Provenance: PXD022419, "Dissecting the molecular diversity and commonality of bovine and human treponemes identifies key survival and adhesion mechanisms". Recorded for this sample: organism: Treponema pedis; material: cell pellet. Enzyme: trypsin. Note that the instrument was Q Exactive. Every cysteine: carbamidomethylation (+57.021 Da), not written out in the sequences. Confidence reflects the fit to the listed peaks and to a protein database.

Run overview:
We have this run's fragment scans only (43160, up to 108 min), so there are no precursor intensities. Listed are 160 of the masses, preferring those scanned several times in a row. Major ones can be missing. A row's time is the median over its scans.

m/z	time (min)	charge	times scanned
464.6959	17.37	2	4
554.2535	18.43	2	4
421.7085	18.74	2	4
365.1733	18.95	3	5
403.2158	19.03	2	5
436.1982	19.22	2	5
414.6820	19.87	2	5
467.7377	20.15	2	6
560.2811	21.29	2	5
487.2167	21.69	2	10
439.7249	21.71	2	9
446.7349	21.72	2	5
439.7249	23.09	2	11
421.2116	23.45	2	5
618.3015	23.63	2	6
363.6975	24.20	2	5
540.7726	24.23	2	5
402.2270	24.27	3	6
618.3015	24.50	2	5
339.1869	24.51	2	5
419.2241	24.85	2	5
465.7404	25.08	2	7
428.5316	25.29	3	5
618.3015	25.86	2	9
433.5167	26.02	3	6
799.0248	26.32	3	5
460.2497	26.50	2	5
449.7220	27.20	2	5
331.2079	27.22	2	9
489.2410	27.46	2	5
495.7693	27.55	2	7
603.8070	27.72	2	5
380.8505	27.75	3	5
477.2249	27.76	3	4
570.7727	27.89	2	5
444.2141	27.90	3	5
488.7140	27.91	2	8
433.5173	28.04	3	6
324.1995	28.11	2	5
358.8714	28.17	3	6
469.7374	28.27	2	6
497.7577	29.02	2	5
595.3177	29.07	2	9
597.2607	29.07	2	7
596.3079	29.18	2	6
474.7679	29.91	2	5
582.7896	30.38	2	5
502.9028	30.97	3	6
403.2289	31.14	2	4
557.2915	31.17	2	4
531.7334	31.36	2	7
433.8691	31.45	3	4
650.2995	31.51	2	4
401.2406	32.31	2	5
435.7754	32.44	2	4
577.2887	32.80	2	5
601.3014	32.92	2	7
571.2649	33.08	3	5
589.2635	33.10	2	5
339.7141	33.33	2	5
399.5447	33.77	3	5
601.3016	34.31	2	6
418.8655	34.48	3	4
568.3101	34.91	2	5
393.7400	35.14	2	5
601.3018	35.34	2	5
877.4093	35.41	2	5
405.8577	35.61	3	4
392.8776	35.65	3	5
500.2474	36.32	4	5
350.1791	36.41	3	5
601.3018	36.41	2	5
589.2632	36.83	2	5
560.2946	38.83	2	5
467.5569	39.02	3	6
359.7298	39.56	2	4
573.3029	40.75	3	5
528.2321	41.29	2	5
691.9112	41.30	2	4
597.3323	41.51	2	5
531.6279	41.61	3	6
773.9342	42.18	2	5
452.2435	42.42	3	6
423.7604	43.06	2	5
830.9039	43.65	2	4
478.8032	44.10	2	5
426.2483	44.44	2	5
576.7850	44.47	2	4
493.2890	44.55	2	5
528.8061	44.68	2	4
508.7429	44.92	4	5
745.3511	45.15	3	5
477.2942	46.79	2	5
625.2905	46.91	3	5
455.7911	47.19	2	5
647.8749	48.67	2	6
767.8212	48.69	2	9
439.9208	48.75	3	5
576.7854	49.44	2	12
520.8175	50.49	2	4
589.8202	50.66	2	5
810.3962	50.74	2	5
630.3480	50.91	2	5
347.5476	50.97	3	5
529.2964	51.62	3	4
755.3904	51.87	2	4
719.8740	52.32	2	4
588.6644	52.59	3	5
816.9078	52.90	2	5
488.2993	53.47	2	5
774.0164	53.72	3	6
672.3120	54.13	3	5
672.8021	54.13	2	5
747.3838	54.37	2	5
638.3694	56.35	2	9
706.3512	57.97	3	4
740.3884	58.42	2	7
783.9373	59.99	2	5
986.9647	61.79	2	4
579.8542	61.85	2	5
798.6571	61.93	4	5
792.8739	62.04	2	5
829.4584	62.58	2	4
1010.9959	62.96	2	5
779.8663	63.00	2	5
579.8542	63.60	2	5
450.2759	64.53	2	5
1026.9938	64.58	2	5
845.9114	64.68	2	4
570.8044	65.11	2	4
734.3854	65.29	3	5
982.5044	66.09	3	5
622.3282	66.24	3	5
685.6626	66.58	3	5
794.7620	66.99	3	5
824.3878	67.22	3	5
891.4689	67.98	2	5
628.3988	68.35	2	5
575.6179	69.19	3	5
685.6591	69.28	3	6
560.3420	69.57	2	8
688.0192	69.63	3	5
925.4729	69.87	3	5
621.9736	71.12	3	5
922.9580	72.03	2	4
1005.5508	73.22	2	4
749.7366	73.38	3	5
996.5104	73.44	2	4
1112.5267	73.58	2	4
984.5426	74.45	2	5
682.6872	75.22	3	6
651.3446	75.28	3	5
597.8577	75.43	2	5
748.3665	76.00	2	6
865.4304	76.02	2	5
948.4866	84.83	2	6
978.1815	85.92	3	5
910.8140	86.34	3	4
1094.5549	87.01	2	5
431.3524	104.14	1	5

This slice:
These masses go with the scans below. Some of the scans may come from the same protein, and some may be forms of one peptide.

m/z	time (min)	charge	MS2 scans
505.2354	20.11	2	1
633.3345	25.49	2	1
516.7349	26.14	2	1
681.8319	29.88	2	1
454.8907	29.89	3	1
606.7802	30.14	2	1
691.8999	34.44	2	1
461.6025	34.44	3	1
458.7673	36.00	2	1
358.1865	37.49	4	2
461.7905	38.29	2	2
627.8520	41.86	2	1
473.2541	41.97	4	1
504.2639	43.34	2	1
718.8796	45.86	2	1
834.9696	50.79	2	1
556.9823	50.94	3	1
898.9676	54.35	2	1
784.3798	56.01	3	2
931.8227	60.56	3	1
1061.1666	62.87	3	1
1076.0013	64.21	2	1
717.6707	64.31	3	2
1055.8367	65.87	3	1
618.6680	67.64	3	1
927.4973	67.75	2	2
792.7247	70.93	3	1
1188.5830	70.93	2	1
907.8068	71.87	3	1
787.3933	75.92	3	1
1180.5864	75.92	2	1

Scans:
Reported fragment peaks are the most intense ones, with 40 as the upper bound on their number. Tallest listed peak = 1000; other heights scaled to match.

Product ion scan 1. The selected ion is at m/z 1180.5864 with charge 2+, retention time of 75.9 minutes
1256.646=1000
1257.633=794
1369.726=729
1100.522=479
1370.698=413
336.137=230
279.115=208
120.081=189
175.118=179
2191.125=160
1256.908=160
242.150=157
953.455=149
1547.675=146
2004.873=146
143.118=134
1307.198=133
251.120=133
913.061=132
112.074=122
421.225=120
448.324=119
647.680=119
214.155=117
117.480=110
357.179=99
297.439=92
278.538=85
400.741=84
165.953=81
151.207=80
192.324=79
Suggested sequence: FMGIEGENLIGVFSANEYLTR (90%)
Protein: Oxidoreductase (gltA, S5ZM04, Treponema pedis)
Peak identities:
120.081,imm F
175.118,y1
251.120,a2
279.115,b2
336.137,b3
953.455,y8
1100.522,y9
1256.646,y11
1369.726,y12

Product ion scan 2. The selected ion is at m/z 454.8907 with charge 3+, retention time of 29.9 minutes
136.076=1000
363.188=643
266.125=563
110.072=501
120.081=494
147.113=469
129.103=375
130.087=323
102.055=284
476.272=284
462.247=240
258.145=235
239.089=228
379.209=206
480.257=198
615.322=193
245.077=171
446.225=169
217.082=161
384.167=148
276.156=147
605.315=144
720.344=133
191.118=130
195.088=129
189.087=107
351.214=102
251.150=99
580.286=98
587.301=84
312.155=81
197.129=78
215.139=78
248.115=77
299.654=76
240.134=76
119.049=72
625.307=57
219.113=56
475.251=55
Suggested sequence: AGHLTYDELSEK (99%)
Protein: Oxidoreductase (gltA, S5ZM04, Treponema pedis)
Peak identities:
102.055,imm E
110.072,imm H
129.103,y1-18
130.087,y1-17
136.076,imm Y
147.113,y1
189.087,int SE-28
195.088,int GH
197.129,int LT-18
215.139,int LT
217.082,int SE
245.077,int DE
248.115,b3-18
251.150,int HL
258.145,y2-18
266.125,b3
276.156,y2
351.214,a4
363.188,y3
379.209,b4
462.247,b5-18
476.272,y4
480.257,b5
587.301,y5-18
605.315,y5
625.307,b6-18
720.344,y6

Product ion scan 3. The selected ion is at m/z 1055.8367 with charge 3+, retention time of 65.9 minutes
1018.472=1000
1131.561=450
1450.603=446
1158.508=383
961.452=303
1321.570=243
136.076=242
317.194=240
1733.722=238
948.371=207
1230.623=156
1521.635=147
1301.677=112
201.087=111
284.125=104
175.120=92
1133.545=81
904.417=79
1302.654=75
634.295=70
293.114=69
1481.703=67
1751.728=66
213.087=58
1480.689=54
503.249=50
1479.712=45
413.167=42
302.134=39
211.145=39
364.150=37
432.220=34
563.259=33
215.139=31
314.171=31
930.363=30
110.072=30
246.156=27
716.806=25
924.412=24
Suggested sequence: AYDASHSDTPLYEAETLAVIGGGNVAMDAAR (99%)
Protein: Oxidoreductase (gltA, S5ZM04, Treponema pedis)
Peak identities:
110.072,imm H
136.076,imm Y
175.120,y1
201.087,int EA
211.145,int PL
215.139,int TL
246.156,y2
284.125,int AET-18
293.114,int YE
302.134,int AET
317.194,y3
364.150,int YEA
432.220,y4
503.249,int PLYE
563.259,y5
634.295,y6
716.806,b13-18(2+)
904.417,y9
930.363,b9-18
948.371,b9
961.452,y10
1018.472,y11
1131.561,y12
1158.508,b11
1230.623,y13
1301.677,y14
1321.570,b12
1450.603,b13
1521.635,b14
1733.722,b16-18
1751.728,b16

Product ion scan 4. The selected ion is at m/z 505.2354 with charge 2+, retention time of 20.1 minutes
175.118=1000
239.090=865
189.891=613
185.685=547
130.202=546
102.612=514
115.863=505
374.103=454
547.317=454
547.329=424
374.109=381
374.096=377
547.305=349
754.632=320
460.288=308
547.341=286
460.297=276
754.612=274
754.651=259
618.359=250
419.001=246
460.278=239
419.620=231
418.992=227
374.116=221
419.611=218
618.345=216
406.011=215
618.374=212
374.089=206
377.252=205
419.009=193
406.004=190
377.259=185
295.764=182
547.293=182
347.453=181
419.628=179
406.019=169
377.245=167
Suggested sequence: EDM(+15.99)ASTLAR (99%)
Protein: Methyl-accepting chemotaxis protein (FUT82_14470, A0AAE6IVU1, Treponema phagedenis)
Peak identities:
175.118,y1
374.103,b3-18
460.288,y4
547.317,y5
618.359,y6

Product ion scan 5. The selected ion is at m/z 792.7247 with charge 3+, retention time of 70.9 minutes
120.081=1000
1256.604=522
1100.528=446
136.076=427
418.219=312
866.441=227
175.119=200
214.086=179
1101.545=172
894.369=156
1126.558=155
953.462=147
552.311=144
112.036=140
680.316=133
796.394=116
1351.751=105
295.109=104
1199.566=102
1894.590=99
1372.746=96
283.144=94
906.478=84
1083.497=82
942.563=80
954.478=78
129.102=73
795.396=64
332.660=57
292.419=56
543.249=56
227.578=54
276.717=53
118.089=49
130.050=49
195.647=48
Relative to scan 1, this peptide measures about 15.99 Da heavier. Recurring here: scan 1's y1, y8 and y9. Shifted by that mass: scan 1's b2 to 295.109.
Suggested sequence: FM(+15.99)GIEGENLIGVFSANEYLTR (90%)
Protein: Oxidoreductase (gltA, S5ZM04, Treponema pedis)
Peak identities:
120.081,imm F
136.076,imm Y
175.119,y1
295.109,b2
552.311,y4
795.396,y6
866.441,y7
894.369,b8
953.462,y8
1083.497,y9-17
1100.528,y9
1256.604,y11

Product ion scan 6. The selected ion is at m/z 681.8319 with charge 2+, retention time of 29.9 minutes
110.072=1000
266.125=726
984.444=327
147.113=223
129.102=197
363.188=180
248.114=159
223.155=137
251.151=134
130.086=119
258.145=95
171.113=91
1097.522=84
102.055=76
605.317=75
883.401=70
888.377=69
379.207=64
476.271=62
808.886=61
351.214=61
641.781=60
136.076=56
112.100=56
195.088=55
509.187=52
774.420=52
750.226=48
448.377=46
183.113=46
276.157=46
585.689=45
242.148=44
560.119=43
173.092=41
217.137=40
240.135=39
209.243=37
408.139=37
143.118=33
The same neutral mass as scan 2, at another charge and at about the same time. Recurring here: scan 2's b3, b4, y1, y2, y3, y4 and y5.
Suggested sequence: AGHLTYDELSEK (99%)
Protein: Oxidoreductase (gltA, S5ZM04, Treponema pedis)
Peak identities:
102.055,imm E
110.072,imm H
129.102,y1-18
130.086,y1-17
136.076,imm Y
147.113,y1
195.088,int GH
223.155,int HL-28
248.114,b3-18
251.151,int HL
258.145,y2-18
266.125,b3
276.157,y2
351.214,a4
363.188,y3
379.207,b4
408.139,int YDE
476.271,y4
509.187,int TYDE
605.317,y5
883.401,y7
984.444,y8
1097.522,y9

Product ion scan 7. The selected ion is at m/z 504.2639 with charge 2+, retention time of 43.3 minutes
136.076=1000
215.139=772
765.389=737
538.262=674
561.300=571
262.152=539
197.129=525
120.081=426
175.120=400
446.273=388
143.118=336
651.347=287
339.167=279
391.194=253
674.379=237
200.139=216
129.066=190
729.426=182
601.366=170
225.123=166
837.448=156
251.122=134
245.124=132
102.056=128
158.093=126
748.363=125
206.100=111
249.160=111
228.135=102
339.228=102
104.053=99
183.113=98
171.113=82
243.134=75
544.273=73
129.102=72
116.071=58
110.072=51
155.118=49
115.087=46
Suggested sequence: EINLFESR (99%)
Protein: Methyl-accepting chemotaxis protein (FUT82_14470, A0AAE6IVU1, Treponema phagedenis)
Peak identities:
102.056,a1
120.081,imm F
158.093,y1-17
175.120,y1
200.139,int IN-28
215.139,a2
225.123,b2-18
228.135,int IN
243.134,b2
245.124,y2-17
262.152,y2
339.167,b3-18
391.194,y3
538.262,y4
651.347,y5
748.363,y6-17
765.389,y6

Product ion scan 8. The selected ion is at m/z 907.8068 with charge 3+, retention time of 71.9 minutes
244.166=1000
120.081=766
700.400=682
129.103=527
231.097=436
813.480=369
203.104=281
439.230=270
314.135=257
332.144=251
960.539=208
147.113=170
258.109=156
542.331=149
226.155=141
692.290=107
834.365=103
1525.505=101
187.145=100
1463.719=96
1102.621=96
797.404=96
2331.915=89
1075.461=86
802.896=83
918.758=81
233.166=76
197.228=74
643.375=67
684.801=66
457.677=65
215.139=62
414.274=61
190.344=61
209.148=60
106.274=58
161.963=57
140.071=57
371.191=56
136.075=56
Suggested sequence: TETLEQLLKEDGFDAAFIGTGAGLPK (90%)
Protein: Oxidoreductase (gltA, S5ZM04, Treponema pedis)
Peak identities:
120.081,imm F
129.103,y1-18
147.113,y1
187.145,int TL-28
203.104,a2
215.139,int TL
226.155,y2-18
231.097,b2
244.166,y2
258.109,int EQ
314.135,b3-18
332.144,b3
371.191,int LEQ
414.274,y4
542.331,y6
643.375,y7
700.400,y8
797.404,b7-18
813.480,y9
960.539,y10
1102.621,y12

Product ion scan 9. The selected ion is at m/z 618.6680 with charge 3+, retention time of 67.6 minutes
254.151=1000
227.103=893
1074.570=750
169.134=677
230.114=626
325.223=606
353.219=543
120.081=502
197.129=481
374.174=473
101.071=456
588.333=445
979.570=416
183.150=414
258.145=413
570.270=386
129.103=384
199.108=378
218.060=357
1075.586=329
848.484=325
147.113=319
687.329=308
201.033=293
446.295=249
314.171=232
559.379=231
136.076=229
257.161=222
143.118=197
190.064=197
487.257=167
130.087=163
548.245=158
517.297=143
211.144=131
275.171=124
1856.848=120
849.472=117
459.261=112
Suggested sequence: GCPVGVPIPEFIAEIQK (99%)
Protein: Oxidoreductase (gltA, S5ZM04, Treponema pedis)
Peak identities:
101.071,imm Q
120.081,imm F
129.103,y1-18
130.087,y1-17
147.113,y1
190.064,a2
218.060,b2
254.151,int PVG
257.161,y2-18
258.145,y2-17
275.171,y2
314.171,int IAE
353.219,int PVGV
487.257,int IPEF
517.297,y4
570.270,b6
588.333,y5
687.329,int PEFIAE
848.484,y7
1074.570,y9

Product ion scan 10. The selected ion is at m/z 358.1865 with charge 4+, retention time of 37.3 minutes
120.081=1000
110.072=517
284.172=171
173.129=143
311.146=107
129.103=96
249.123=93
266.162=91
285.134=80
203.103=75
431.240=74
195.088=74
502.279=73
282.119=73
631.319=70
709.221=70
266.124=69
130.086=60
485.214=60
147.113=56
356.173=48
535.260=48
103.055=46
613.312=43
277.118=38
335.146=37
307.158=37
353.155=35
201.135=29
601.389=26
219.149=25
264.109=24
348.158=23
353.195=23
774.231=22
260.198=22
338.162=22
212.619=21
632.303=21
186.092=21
Suggested sequence: AGHSVTVFEAFHK (99%)
Protein: Oxidoreductase (gltA, S5ZM04, Treponema pedis)
Peak identities:
110.072,imm H
120.081,imm F
129.103,y1-18
130.086,y1-17
147.113,y1
195.088,int GH
249.123,int FE-28
264.109,int GHS-18
266.124,b3
266.162,y2-18
277.118,int FE
282.119,int GHS
284.172,y2
285.134,int FH
307.158,y5-18(2+)
335.146,b4-18
348.158,int FEA
353.155,b4
356.173,int AFH
431.240,y3
485.214,int EAFH
502.279,y4
535.260,b6-18
613.312,y5-18
631.319,y5

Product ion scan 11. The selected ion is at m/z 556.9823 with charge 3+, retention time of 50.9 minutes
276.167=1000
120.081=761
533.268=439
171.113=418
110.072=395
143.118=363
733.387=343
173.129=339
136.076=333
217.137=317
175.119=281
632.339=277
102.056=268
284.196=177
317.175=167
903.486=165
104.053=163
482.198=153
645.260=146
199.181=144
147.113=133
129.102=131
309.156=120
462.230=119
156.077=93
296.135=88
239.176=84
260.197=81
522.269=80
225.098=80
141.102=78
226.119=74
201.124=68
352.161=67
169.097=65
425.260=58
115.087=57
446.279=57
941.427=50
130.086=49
Suggested sequence: VAIIGSGPAGLTVAADTR (99%)
Protein: Oxidoreductase (gltA, S5ZM04, Treponema pedis)
Peak identities:
141.102,int PA-28
143.118,a2
169.097,int PA
171.113,b2
173.129,int TV-28
175.119,y1
201.124,int TV
226.119,int GPA
276.167,y2
284.196,b3
462.230,y4
533.268,y5
632.339,y6
733.387,y7
903.486,y9

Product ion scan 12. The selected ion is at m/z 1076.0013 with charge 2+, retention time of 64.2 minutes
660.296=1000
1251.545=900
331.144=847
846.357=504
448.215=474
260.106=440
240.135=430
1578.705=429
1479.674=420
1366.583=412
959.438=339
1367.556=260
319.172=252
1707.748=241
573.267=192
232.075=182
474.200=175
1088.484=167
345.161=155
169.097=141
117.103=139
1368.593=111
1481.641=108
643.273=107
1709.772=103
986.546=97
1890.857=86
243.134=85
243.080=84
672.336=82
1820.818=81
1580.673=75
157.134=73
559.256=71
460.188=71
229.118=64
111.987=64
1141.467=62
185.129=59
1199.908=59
Suggested sequence: VCAIEVLDYELGEPDESGR (99%)
Protein: Oxidoreductase (gltA, S5ZM04, Treponema pedis)
Peak identities:
157.134,int AI-28
185.129,int AI
229.118,int EV
232.075,int CA
243.134,int IE
260.106,b2
319.172,y3
331.144,b3
345.161,int CAI
448.215,y4
474.200,int CAIE
573.267,b5
643.273,y6-17
660.296,y6
672.336,b6
846.357,y8
959.438,y9
1088.484,y10
1251.545,y11
1366.583,y12
1479.674,y13
1578.705,y14
1707.748,y15

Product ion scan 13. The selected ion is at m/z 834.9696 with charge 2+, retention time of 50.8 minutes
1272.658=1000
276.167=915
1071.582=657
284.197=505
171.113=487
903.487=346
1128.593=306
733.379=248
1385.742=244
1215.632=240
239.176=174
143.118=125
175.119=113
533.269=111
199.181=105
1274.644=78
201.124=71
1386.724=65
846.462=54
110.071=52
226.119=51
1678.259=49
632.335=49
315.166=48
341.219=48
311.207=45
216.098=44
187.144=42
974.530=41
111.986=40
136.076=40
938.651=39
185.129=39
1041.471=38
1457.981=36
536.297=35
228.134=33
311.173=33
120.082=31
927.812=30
Same neutral mass as scan 11, at another charge and at about the same time. The peaks in common include that scan's b2, b3, y1, y2, y5, y6, y7 and y9.
Suggested sequence: VAIIGSGPAGLTVAADTR (99%)
Protein: Oxidoreductase (gltA, S5ZM04, Treponema pedis)
Peak identities:
143.118,a2
171.113,b2
175.119,y1
185.129,int AI
201.124,int TV
226.119,int GPA
276.167,y2
284.197,b3
315.166,int IGSG
533.269,y5
536.297,y11(2+)
632.335,y6
733.379,y7
846.462,y8
903.487,y9
974.530,y10
1071.582,y11
1128.593,y12
1215.632,y13
1272.658,y14
1385.742,y15

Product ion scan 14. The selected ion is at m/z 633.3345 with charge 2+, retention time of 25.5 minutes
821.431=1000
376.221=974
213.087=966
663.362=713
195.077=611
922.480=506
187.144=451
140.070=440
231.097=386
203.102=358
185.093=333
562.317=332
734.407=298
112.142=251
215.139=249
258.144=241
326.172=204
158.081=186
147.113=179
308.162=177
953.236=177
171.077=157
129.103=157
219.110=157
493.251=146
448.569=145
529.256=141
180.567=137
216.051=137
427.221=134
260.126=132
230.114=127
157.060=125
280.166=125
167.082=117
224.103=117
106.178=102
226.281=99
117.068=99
Suggested sequence: ETITSATSVTQK (99%)
Protein: Methyl-accepting chemotaxis protein (FUT82_14470, A0AAE6IVU1, Treponema phagedenis)
Peak identities:
129.103,y1-18
147.113,y1
187.144,int TI-28
203.102,a2
213.087,b2-18
215.139,int TI
230.114,int TQ
231.097,b2
258.144,y2-17
326.172,b3-18
376.221,y3
427.221,b4-18
562.317,y5
663.362,y6
734.407,y7
821.431,y8
922.480,y9

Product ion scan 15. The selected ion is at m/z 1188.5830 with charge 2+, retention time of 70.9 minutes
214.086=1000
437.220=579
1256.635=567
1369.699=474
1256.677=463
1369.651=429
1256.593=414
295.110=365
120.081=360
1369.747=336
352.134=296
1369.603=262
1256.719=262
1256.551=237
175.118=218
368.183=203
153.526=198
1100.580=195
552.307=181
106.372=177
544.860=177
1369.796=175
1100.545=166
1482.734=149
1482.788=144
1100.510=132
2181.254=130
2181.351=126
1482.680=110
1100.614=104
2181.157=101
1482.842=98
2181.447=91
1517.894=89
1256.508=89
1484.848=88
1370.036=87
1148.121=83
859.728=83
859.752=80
The same neutral mass as scan 5, in a different charge state and at about the same time. Shared peaks include scan 5's b2, y1, y4 and y9.
Suggested sequence: FM(+15.99)GIEGENLIGVFSANEYLTR (90%)
Protein: Oxidoreductase (gltA, S5ZM04, Treponema pedis)
Peak identities:
120.081,imm F
175.118,y1
295.110,b2
352.134,b3
552.307,y4
1100.545,y9
1256.635,y11
1369.699,y12
1482.788,y13

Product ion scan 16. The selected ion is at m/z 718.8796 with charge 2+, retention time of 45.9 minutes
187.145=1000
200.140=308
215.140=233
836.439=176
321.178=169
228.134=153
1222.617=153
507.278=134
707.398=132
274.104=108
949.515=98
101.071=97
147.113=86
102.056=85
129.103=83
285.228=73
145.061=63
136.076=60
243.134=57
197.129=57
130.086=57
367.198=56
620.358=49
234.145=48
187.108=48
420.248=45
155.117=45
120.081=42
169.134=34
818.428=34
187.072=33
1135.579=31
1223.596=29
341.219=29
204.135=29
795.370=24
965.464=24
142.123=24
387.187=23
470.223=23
Suggested sequence: TLSGEIESLSVSSK (99%)
Protein: Methyl-accepting chemotaxis protein (FUT82_14470, A0AAE6IVU1, Treponema phagedenis)
Peak identities:
102.056,imm E
129.103,y1-18
130.086,y1-17
145.061,int SG
147.113,y1
187.072,int GE
187.108,int SV
187.145,a2
197.129,b2-18
215.140,b2
234.145,y2
243.134,int EI
274.104,int SGE
321.178,y3
387.187,int LSGE
420.248,y4
470.223,b5-18
507.278,y5
620.358,y6
707.398,y7
818.428,y8-18
836.439,y8
949.515,y9
1135.579,y11
1222.617,y12

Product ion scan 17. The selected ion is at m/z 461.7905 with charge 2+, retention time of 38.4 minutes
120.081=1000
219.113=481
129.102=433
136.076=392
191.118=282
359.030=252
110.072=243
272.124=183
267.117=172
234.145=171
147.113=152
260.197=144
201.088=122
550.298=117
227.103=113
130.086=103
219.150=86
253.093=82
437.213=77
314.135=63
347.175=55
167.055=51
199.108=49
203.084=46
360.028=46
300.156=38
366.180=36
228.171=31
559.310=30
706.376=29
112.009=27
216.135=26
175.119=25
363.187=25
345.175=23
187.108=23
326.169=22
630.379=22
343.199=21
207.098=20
Suggested sequence: HDLALIIK (98%)
Protein: Methyl-accepting chemotaxis protein (FUT82_14470, A0AAE6IVU1, Treponema phagedenis)
Peak identities:
110.072,imm H
129.102,y1-18
130.086,y1-17
147.113,y1
219.113,b4(2+)
253.093,b2
260.197,y2
300.156,int DLA
366.180,b3
437.213,b4
550.298,b5

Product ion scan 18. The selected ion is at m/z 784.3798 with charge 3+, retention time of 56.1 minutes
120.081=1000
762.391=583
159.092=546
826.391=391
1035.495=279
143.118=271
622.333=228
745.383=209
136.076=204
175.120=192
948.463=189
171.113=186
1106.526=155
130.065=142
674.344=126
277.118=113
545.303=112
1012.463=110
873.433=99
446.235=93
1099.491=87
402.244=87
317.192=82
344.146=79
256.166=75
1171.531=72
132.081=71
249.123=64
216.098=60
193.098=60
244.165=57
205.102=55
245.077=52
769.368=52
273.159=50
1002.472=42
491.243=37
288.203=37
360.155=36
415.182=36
Suggested sequence: AAIMDEVAIGYTNEQAEVEAAR (90%)
Protein: Oxidoreductase (gltA, S5ZM04, Treponema pedis)
Peak identities:
136.076,imm Y
175.120,y1
256.166,b3
273.159,y5(2+)
317.192,y3
344.146,int DEV
360.155,int IMD
415.182,int DEVA
446.235,y4
545.303,y5
674.344,y6
745.383,y7
873.433,y8
1002.472,y9
1099.491,y10-17
Likely interfering peptide: AVFESGAGSSGSFASWGM(+15.99)GYNIR/3 at m/z 785.35, with b2 171.113, y2 288.203, y3 402.244, y5 622.333, y6 769.368, y7 826.391, y8 1012.463

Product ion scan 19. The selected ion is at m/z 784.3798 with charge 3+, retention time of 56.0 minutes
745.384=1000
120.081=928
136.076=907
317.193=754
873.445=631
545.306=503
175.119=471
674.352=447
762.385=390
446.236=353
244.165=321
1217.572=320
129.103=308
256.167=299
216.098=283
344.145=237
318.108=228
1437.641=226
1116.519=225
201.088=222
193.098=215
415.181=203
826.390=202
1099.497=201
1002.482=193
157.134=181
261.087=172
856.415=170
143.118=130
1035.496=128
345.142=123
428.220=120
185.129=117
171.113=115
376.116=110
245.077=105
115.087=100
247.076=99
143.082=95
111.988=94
The same precursor as scan 18 and at about the same time. Recurring here: that scan's y1, y3, y4, y5, y6, y7, y8 and y9.
Suggested sequence: AAIMDEVAIGYTNEQAEVEAAR (99%)
Protein: Oxidoreductase (gltA, S5ZM04, Treponema pedis)
Peak identities:
115.087,a2
136.076,imm Y
143.082,b2
143.118,int VA-28
157.134,int AI-28
171.113,int VA
175.119,y1
185.129,int AI
201.088,int AE
216.098,int TN
245.077,int DE
247.076,int MD
256.167,b3
317.193,y3
344.145,int DEV
345.142,int TNE
376.116,int MDE
415.181,int DEVA
428.220,y4-18
446.236,y4
545.306,y5
674.352,y6
745.384,y7
856.415,y8-17
873.445,y8
1002.482,y9
1099.497,y10-17
1116.519,y10
1217.572,y11

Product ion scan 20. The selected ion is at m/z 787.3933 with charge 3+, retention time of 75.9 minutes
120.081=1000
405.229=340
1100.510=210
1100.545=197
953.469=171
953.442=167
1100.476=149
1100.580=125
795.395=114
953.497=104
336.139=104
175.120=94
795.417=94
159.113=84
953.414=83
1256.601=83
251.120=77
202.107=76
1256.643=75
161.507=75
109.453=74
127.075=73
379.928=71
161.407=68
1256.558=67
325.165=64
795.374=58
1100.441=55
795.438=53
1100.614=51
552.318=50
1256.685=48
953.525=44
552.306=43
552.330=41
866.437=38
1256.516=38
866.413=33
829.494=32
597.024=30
Same neutral mass as scan 1, in a different charge state and at about the same time. Shared peaks include scan 1's b3, y1, y8, y9 and y11.
Suggested sequence: FMGIEGENLIGVFSANEYLTR (90%)
Protein: Oxidoreductase (gltA, S5ZM04, Treponema pedis)
Peak identities:
120.081,imm F
175.120,y1
251.120,a2
336.139,b3
552.318,y4
795.395,y6
866.437,y7
953.469,y8
1100.545,y9
1256.643,y11

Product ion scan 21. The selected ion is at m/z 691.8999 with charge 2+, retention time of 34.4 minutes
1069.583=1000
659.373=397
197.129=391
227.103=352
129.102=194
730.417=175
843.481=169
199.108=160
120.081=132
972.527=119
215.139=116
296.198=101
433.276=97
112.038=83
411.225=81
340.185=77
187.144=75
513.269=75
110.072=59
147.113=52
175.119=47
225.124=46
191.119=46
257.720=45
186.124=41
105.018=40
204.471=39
Suggested sequence: ITVPEIAPETGKK (99%)
Protein: Oxidoreductase (gltA, S5ZM04, Treponema pedis)
Peak identities:
129.102,y1-18
147.113,y1
186.124,int GK
187.144,a2
197.129,b2-18
199.108,int PE-28
215.139,b2
227.103,int PE
296.198,b3-18
340.185,int PEI
411.225,int PEIA
433.276,y4
513.269,int PETGK
659.373,y6
730.417,y7
843.481,y8
972.527,y9
1069.583,y10

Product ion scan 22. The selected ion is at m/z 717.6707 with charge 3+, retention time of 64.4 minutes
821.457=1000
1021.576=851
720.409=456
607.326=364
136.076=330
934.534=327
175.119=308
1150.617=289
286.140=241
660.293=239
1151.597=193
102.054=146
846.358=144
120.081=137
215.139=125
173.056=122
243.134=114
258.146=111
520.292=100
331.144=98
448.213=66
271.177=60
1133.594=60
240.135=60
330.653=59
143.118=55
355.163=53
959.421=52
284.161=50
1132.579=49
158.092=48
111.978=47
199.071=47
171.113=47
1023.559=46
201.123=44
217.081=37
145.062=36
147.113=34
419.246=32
Same neutral mass as scan 12, at another charge and at about the same time. Shared peaks include scan 12's b3, y4, y6 and y8.
Suggested sequence: VCAIEVLDYELGEPDESGR (90%)
Protein: Oxidoreductase (gltA, S5ZM04, Treponema pedis)
Peak identities:
102.054,imm E
136.076,imm Y
158.092,y1-17
175.119,y1
330.653,y6(2+)
331.144,b3
448.213,y4
660.293,y6
846.358,y8
Likely interfering peptide: DGLESLTLSTMIR/2 at m/z 718.38, with b2 173.056, b3 286.140, y3 419.246, y4 520.292, y5 607.326, y6 720.409, y7 821.457, y8 934.534, y9 1021.576, y10 1150.617

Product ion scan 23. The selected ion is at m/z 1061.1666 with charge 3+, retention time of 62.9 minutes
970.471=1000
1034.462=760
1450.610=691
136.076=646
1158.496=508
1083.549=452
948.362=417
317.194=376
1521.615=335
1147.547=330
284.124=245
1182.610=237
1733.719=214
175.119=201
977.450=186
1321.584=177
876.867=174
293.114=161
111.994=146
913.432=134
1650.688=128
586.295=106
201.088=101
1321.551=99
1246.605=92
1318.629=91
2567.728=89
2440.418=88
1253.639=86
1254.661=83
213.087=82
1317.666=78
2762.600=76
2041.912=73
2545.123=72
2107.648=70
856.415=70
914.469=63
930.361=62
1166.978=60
Compared with scan 3, this peptide measures about 15.99 Da heavier. Recurring here: scan 3's b9, b11, b12, b13, y1 and y3. Shifted by that mass: that scan's y10 to 977.450, y11 to 1034.462, y12 to 1147.547, y13 to 1246.605, y14 to 1317.666.
Suggested sequence: AYDASHSDTPLYEAETLAVIGGGNVAM(+15.99)DAAR (90%)
Protein: Oxidoreductase (gltA, S5ZM04, Treponema pedis)
Peak identities:
136.076,imm Y
175.119,y1
201.088,int EA
293.114,int YE
317.194,y3
586.295,y6-64
930.361,b9-18
948.362,b9
970.471,y11-64
977.450,y10
1034.462,y11
1083.549,y12-64
1147.547,y12
1158.496,b11
1246.605,y13
1317.666,y14
1321.584,b12
1450.610,b13
1650.688,b15
1733.719,b16-18

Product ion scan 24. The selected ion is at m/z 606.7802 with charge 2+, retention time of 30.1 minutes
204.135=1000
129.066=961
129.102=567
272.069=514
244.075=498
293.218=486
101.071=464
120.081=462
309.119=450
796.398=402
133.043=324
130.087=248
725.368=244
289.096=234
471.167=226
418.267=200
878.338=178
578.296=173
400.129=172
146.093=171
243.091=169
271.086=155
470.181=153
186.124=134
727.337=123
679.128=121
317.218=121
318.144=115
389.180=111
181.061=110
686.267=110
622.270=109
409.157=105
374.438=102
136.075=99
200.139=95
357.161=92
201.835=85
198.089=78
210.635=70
Suggested sequence: QCQAFCTIGK (99%)
Protein: Oxidoreductase (gltA, S5ZM04, Treponema pedis)
Peak identities:
101.071,a1
120.081,imm F
129.102,y1-18
130.087,y1-17
133.043,imm C(cam)
186.124,y2-18
204.135,y2
271.086,b2-18
272.069,b2-17
289.096,b2
317.218,y3
400.129,b3-17
409.157,int FCT
418.267,y4
470.181,b4-18
471.167,b4-17
578.296,y5
725.368,y6
796.398,y7
878.338,b7-18

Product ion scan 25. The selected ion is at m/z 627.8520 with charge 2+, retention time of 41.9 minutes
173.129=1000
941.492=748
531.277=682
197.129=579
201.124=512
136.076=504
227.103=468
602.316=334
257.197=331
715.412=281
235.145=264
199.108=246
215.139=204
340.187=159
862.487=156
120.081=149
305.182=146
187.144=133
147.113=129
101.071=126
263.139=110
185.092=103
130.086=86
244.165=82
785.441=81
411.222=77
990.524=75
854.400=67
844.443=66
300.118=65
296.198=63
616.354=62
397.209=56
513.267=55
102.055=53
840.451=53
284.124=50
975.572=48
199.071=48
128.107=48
Compared with scan 21, the neutral mass is about 128.10 Da lighter. Shared peaks include that scan's b2 and y1. Shifted by that mass: that scan's y4 to 305.182 (y3 here), y6 to 531.277 (y5 here), y7 to 602.316 (y6 here), y9 to 844.443 (y8 here), y10 to 941.492 (y9 here).
Suggested sequence: ITVPEIAPETGK (99%)
Protein: Oxidoreductase (gltA, S5ZM04, Treponema pedis)
Peak identities:
102.055,imm E
130.086,y1-17
147.113,y1
173.129,int TV-28
187.144,a2
197.129,b2-18
199.108,int PE-28
201.124,int TV
215.139,b2
227.103,int PE
296.198,b3-18
305.182,y3
340.187,int PEI
411.222,int PEIA
513.267,y5-18
531.277,y5
602.316,y6
844.443,y8
941.492,y9

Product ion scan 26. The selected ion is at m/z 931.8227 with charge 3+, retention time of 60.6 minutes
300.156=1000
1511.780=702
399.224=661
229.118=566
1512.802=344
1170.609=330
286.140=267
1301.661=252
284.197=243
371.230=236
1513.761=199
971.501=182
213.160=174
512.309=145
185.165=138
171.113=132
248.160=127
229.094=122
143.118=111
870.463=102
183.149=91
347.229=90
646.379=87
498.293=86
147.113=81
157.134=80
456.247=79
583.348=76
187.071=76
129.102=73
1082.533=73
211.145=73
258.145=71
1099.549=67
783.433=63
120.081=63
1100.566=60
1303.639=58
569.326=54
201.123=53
Suggested sequence: IDAVIVALGNDSNPLMAQTSHGLEVTK (99%)
Protein: Oxidoreductase (gltA, S5ZM04, Treponema pedis)
Peak identities:
129.102,y1-18
143.118,int AV-28
147.113,y1
171.113,int AV
183.149,int PL-28
185.165,int VI-28
187.071,int DA
201.123,a2
211.145,int PL
213.160,int VI
229.118,b2
248.160,y2
284.197,int AVI
286.140,int DAV
300.156,b3
347.229,y3
371.230,a4
399.224,b4
512.309,b5
646.379,y6
783.433,y7
870.463,y8
971.501,y9
1082.533,y10-17
1170.609,y11
1301.661,y12
1511.780,y14

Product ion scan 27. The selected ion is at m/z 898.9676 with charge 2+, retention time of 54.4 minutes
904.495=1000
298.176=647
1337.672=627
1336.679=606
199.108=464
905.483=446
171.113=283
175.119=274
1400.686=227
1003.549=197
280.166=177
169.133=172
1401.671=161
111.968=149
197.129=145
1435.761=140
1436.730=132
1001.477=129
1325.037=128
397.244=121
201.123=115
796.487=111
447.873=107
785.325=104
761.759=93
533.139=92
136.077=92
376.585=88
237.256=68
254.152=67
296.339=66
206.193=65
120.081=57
Suggested sequence: TPVVSYM(+15.99)VPIYNIER (90%)
Protein: Methyl-accepting chemotaxis protein (FUT82_14470, A0AAE6IVU1, Treponema phagedenis)
Peak identities:
136.077,imm Y
169.133,int PV-28
171.113,a2
175.119,y1
197.129,int PV
199.108,b2
280.166,b3-18
298.176,b3
397.244,b4
904.495,y7
1003.549,y8
1400.686,y11
1435.761,y12-64

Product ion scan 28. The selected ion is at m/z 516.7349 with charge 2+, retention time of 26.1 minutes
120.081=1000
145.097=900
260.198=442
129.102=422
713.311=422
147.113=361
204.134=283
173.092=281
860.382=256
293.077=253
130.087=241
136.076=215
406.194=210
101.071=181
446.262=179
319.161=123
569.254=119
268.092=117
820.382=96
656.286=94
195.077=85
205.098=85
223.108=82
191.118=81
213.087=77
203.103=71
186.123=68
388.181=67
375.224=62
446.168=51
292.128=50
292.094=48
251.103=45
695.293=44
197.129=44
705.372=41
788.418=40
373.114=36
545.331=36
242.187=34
Suggested sequence: TAFGSYSDGK (99%)
Protein: Methyl-accepting chemotaxis protein (FUT82_14470, A0AAE6IVU1, Treponema phagedenis)
Peak identities:
120.081,imm F
129.102,y1-18
130.087,y1-17
136.076,imm Y
145.097,a2
147.113,y1
173.092,b2
186.123,y2-18
204.134,y2
205.098,int FG
223.108,int SY-28
251.103,int SY
292.128,int FGS
319.161,y3
388.181,y4-18
406.194,y4
569.254,y5
656.286,y6
713.311,y7
860.382,y8

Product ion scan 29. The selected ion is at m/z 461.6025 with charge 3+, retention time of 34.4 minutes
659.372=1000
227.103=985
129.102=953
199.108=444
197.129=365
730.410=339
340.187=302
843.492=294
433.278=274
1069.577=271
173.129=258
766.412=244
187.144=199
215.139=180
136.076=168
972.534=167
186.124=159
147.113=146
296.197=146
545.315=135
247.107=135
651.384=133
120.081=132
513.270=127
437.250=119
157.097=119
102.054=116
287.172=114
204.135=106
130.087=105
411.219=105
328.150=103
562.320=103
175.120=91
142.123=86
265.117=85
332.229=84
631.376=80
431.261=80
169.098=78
Same neutral mass as scan 21, in a different charge state and at about the same time. Recurring here: scan 21's b2, y1, y4, y6, y7, y8 and y9.
Suggested sequence: ITVPEIAPETGKK (98%)
Protein: Oxidoreductase (gltA, S5ZM04, Treponema pedis)
Peak identities:
102.054,imm E
129.102,y1-18
130.087,y1-17
147.113,y1
169.098,int AP
186.124,int GK
187.144,a2
197.129,b2-18
199.108,int PE-28
215.139,b2
227.103,int PE
287.172,int TGK
296.197,b3-18
328.150,int PET
332.229,y3
340.187,int PEI
433.278,y4
513.270,int PETGK
562.320,y5
659.372,y6
730.410,y7
843.492,y8
972.534,y9

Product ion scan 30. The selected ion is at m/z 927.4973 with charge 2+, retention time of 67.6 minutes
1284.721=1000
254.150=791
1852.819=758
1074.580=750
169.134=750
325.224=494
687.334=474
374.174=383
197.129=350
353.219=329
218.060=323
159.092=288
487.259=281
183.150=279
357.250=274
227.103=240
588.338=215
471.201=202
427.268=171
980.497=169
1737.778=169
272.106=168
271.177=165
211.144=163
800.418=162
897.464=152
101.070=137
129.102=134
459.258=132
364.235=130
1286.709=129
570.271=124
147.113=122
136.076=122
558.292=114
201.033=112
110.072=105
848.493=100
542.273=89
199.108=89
The same neutral mass as scan 9, at another charge and at about the same time. Shared peaks include that scan's b2, b6, y1, y5, y7 and y9.
Suggested sequence: GCPVGVPIPEFIAEIQK (90%)
Protein: Oxidoreductase (gltA, S5ZM04, Treponema pedis)
Peak identities:
101.070,imm Q
129.102,y1-18
147.113,y1
218.060,b2
254.150,int PVG
353.219,int PVGV
374.174,int PEF
471.201,b5
487.259,int IPEF
542.273,a6
558.292,int PEFIA
570.271,b6
588.338,y5
687.334,int PEFIAE
848.493,y7
1074.580,y9
1284.721,y11

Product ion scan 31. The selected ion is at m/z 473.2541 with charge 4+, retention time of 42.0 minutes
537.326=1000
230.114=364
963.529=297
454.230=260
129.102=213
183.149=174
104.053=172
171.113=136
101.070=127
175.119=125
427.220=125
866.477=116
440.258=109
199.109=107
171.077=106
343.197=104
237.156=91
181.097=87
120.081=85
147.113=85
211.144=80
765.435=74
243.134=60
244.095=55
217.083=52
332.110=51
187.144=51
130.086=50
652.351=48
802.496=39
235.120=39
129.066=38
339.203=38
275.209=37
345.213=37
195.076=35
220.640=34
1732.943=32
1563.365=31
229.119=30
Suggested sequence: TQIPLQDMPTLDPHKR (99%)
Protein: Oxidoreductase (gltA, S5ZM04, Treponema pedis)
Peak identities:
101.070,imm Q
104.053,imm M
171.113,int PT-28
175.119,y1
181.097,int PT-18
183.149,int IP-28
199.109,int PT
211.144,int IP
220.640,y3(2+)
229.119,int LD
230.114,b2
235.120,int PH
244.095,int QD
339.203,int QIP
343.197,b3
427.220,int PTLD
440.258,b4
454.230,int PLQD
537.326,y4
652.351,y5
765.435,y6
866.477,y7
963.529,y8

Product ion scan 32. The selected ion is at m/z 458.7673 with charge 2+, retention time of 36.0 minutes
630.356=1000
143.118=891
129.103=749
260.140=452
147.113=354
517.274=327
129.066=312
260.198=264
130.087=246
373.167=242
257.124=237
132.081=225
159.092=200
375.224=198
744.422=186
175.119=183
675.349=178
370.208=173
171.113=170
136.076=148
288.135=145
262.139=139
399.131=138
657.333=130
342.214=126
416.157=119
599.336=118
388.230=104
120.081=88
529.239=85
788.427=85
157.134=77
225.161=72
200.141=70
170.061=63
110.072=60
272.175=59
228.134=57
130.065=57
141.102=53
Suggested sequence: KLWNDLK (99%)
Protein: Oxidoreductase (gltA, S5ZM04, Treponema pedis)
Peak identities:
129.103,y1-18
130.087,y1-17
147.113,y1
159.092,imm W
225.161,b2-17
260.198,y2
375.224,y3
416.157,int WND
529.239,int LWND
657.333,b5
675.349,y5
788.427,y6

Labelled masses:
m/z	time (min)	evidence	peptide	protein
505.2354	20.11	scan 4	EDM(+15.99)ASTLAR	Methyl-accepting chemotaxis protein (A0AAE6IVU1)
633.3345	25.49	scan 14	ETITSATSVTQK	Methyl-accepting chemotaxis protein (A0AAE6IVU1)
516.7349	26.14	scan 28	TAFGSYSDGK	Methyl-accepting chemotaxis protein (A0AAE6IVU1)
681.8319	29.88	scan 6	AGHLTYDELSEK	gltA
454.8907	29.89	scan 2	AGHLTYDELSEK	gltA
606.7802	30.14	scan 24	QCQAFCTIGK	gltA
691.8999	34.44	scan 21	ITVPEIAPETGKK	gltA
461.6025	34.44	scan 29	ITVPEIAPETGKK	gltA
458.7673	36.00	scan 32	KLWNDLK	gltA
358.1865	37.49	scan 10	AGHSVTVFEAFHK	gltA
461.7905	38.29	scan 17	HDLALIIK	Methyl-accepting chemotaxis protein (A0AAE6IVU1)
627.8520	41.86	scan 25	ITVPEIAPETGK	gltA
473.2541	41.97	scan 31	TQIPLQDMPTLDPHKR	gltA
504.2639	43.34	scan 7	EINLFESR	Methyl-accepting chemotaxis protein (A0AAE6IVU1)
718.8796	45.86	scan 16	TLSGEIESLSVSSK	Methyl-accepting chemotaxis protein (A0AAE6IVU1)
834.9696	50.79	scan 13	VAIIGSGPAGLTVAADTR	gltA
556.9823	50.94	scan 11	VAIIGSGPAGLTVAADTR	gltA
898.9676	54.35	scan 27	TPVVSYM(+15.99)VPIYNIER	Methyl-accepting chemotaxis protein (A0AAE6IVU1)
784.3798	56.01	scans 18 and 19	AAIMDEVAIGYTNEQAEVEAAR	gltA
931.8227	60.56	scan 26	IDAVIVALGNDSNPLMAQTSHGLEVTK	gltA
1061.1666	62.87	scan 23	AYDASHSDTPLYEAETLAVIGGGNVAM(+15.99)DAAR	gltA
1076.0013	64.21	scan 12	VCAIEVLDYELGEPDESGR	gltA
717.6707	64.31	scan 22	VCAIEVLDYELGEPDESGR	gltA
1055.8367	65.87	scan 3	AYDASHSDTPLYEAETLAVIGGGNVAMDAAR	gltA
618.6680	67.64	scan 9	GCPVGVPIPEFIAEIQK	gltA
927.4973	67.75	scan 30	GCPVGVPIPEFIAEIQK	gltA
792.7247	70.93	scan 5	FM(+15.99)GIEGENLIGVFSANEYLTR	gltA
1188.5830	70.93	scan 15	FM(+15.99)GIEGENLIGVFSANEYLTR	gltA
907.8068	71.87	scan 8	TETLEQLLKEDGFDAAFIGTGAGLPK	gltA
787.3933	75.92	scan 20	FMGIEGENLIGVFSANEYLTR	gltA
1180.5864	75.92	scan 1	FMGIEGENLIGVFSANEYLTR	gltA

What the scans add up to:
- Scans 1, 2, 3, 5, 6, 8, 9, 10, 11, 12, 13, 15, 18, 19, 20, 21, 22, 23, 24, 25, 26, 29, 30, 31 and 32: 15 peptides of Oxidoreductase (gltA, S5ZM04, Treponema pedis). These scans cover residues 11-22, 25-31, 41-78, 90-106, 135-144, 172-202, 204-216, 258-304, 310-340, 395-413 and 428-454 of its 505 residues.
- Scans 4, 7, 14, 16, 17, 27 and 28: 7 peptides of Methyl-accepting chemotaxis protein (FUT82_14470, A0AAE6IVU1, Treponema phagedenis). These scans cover residues 38-54, 153-167, 219-226, 248-257, 484-495 and 565-578 of its 701 residues.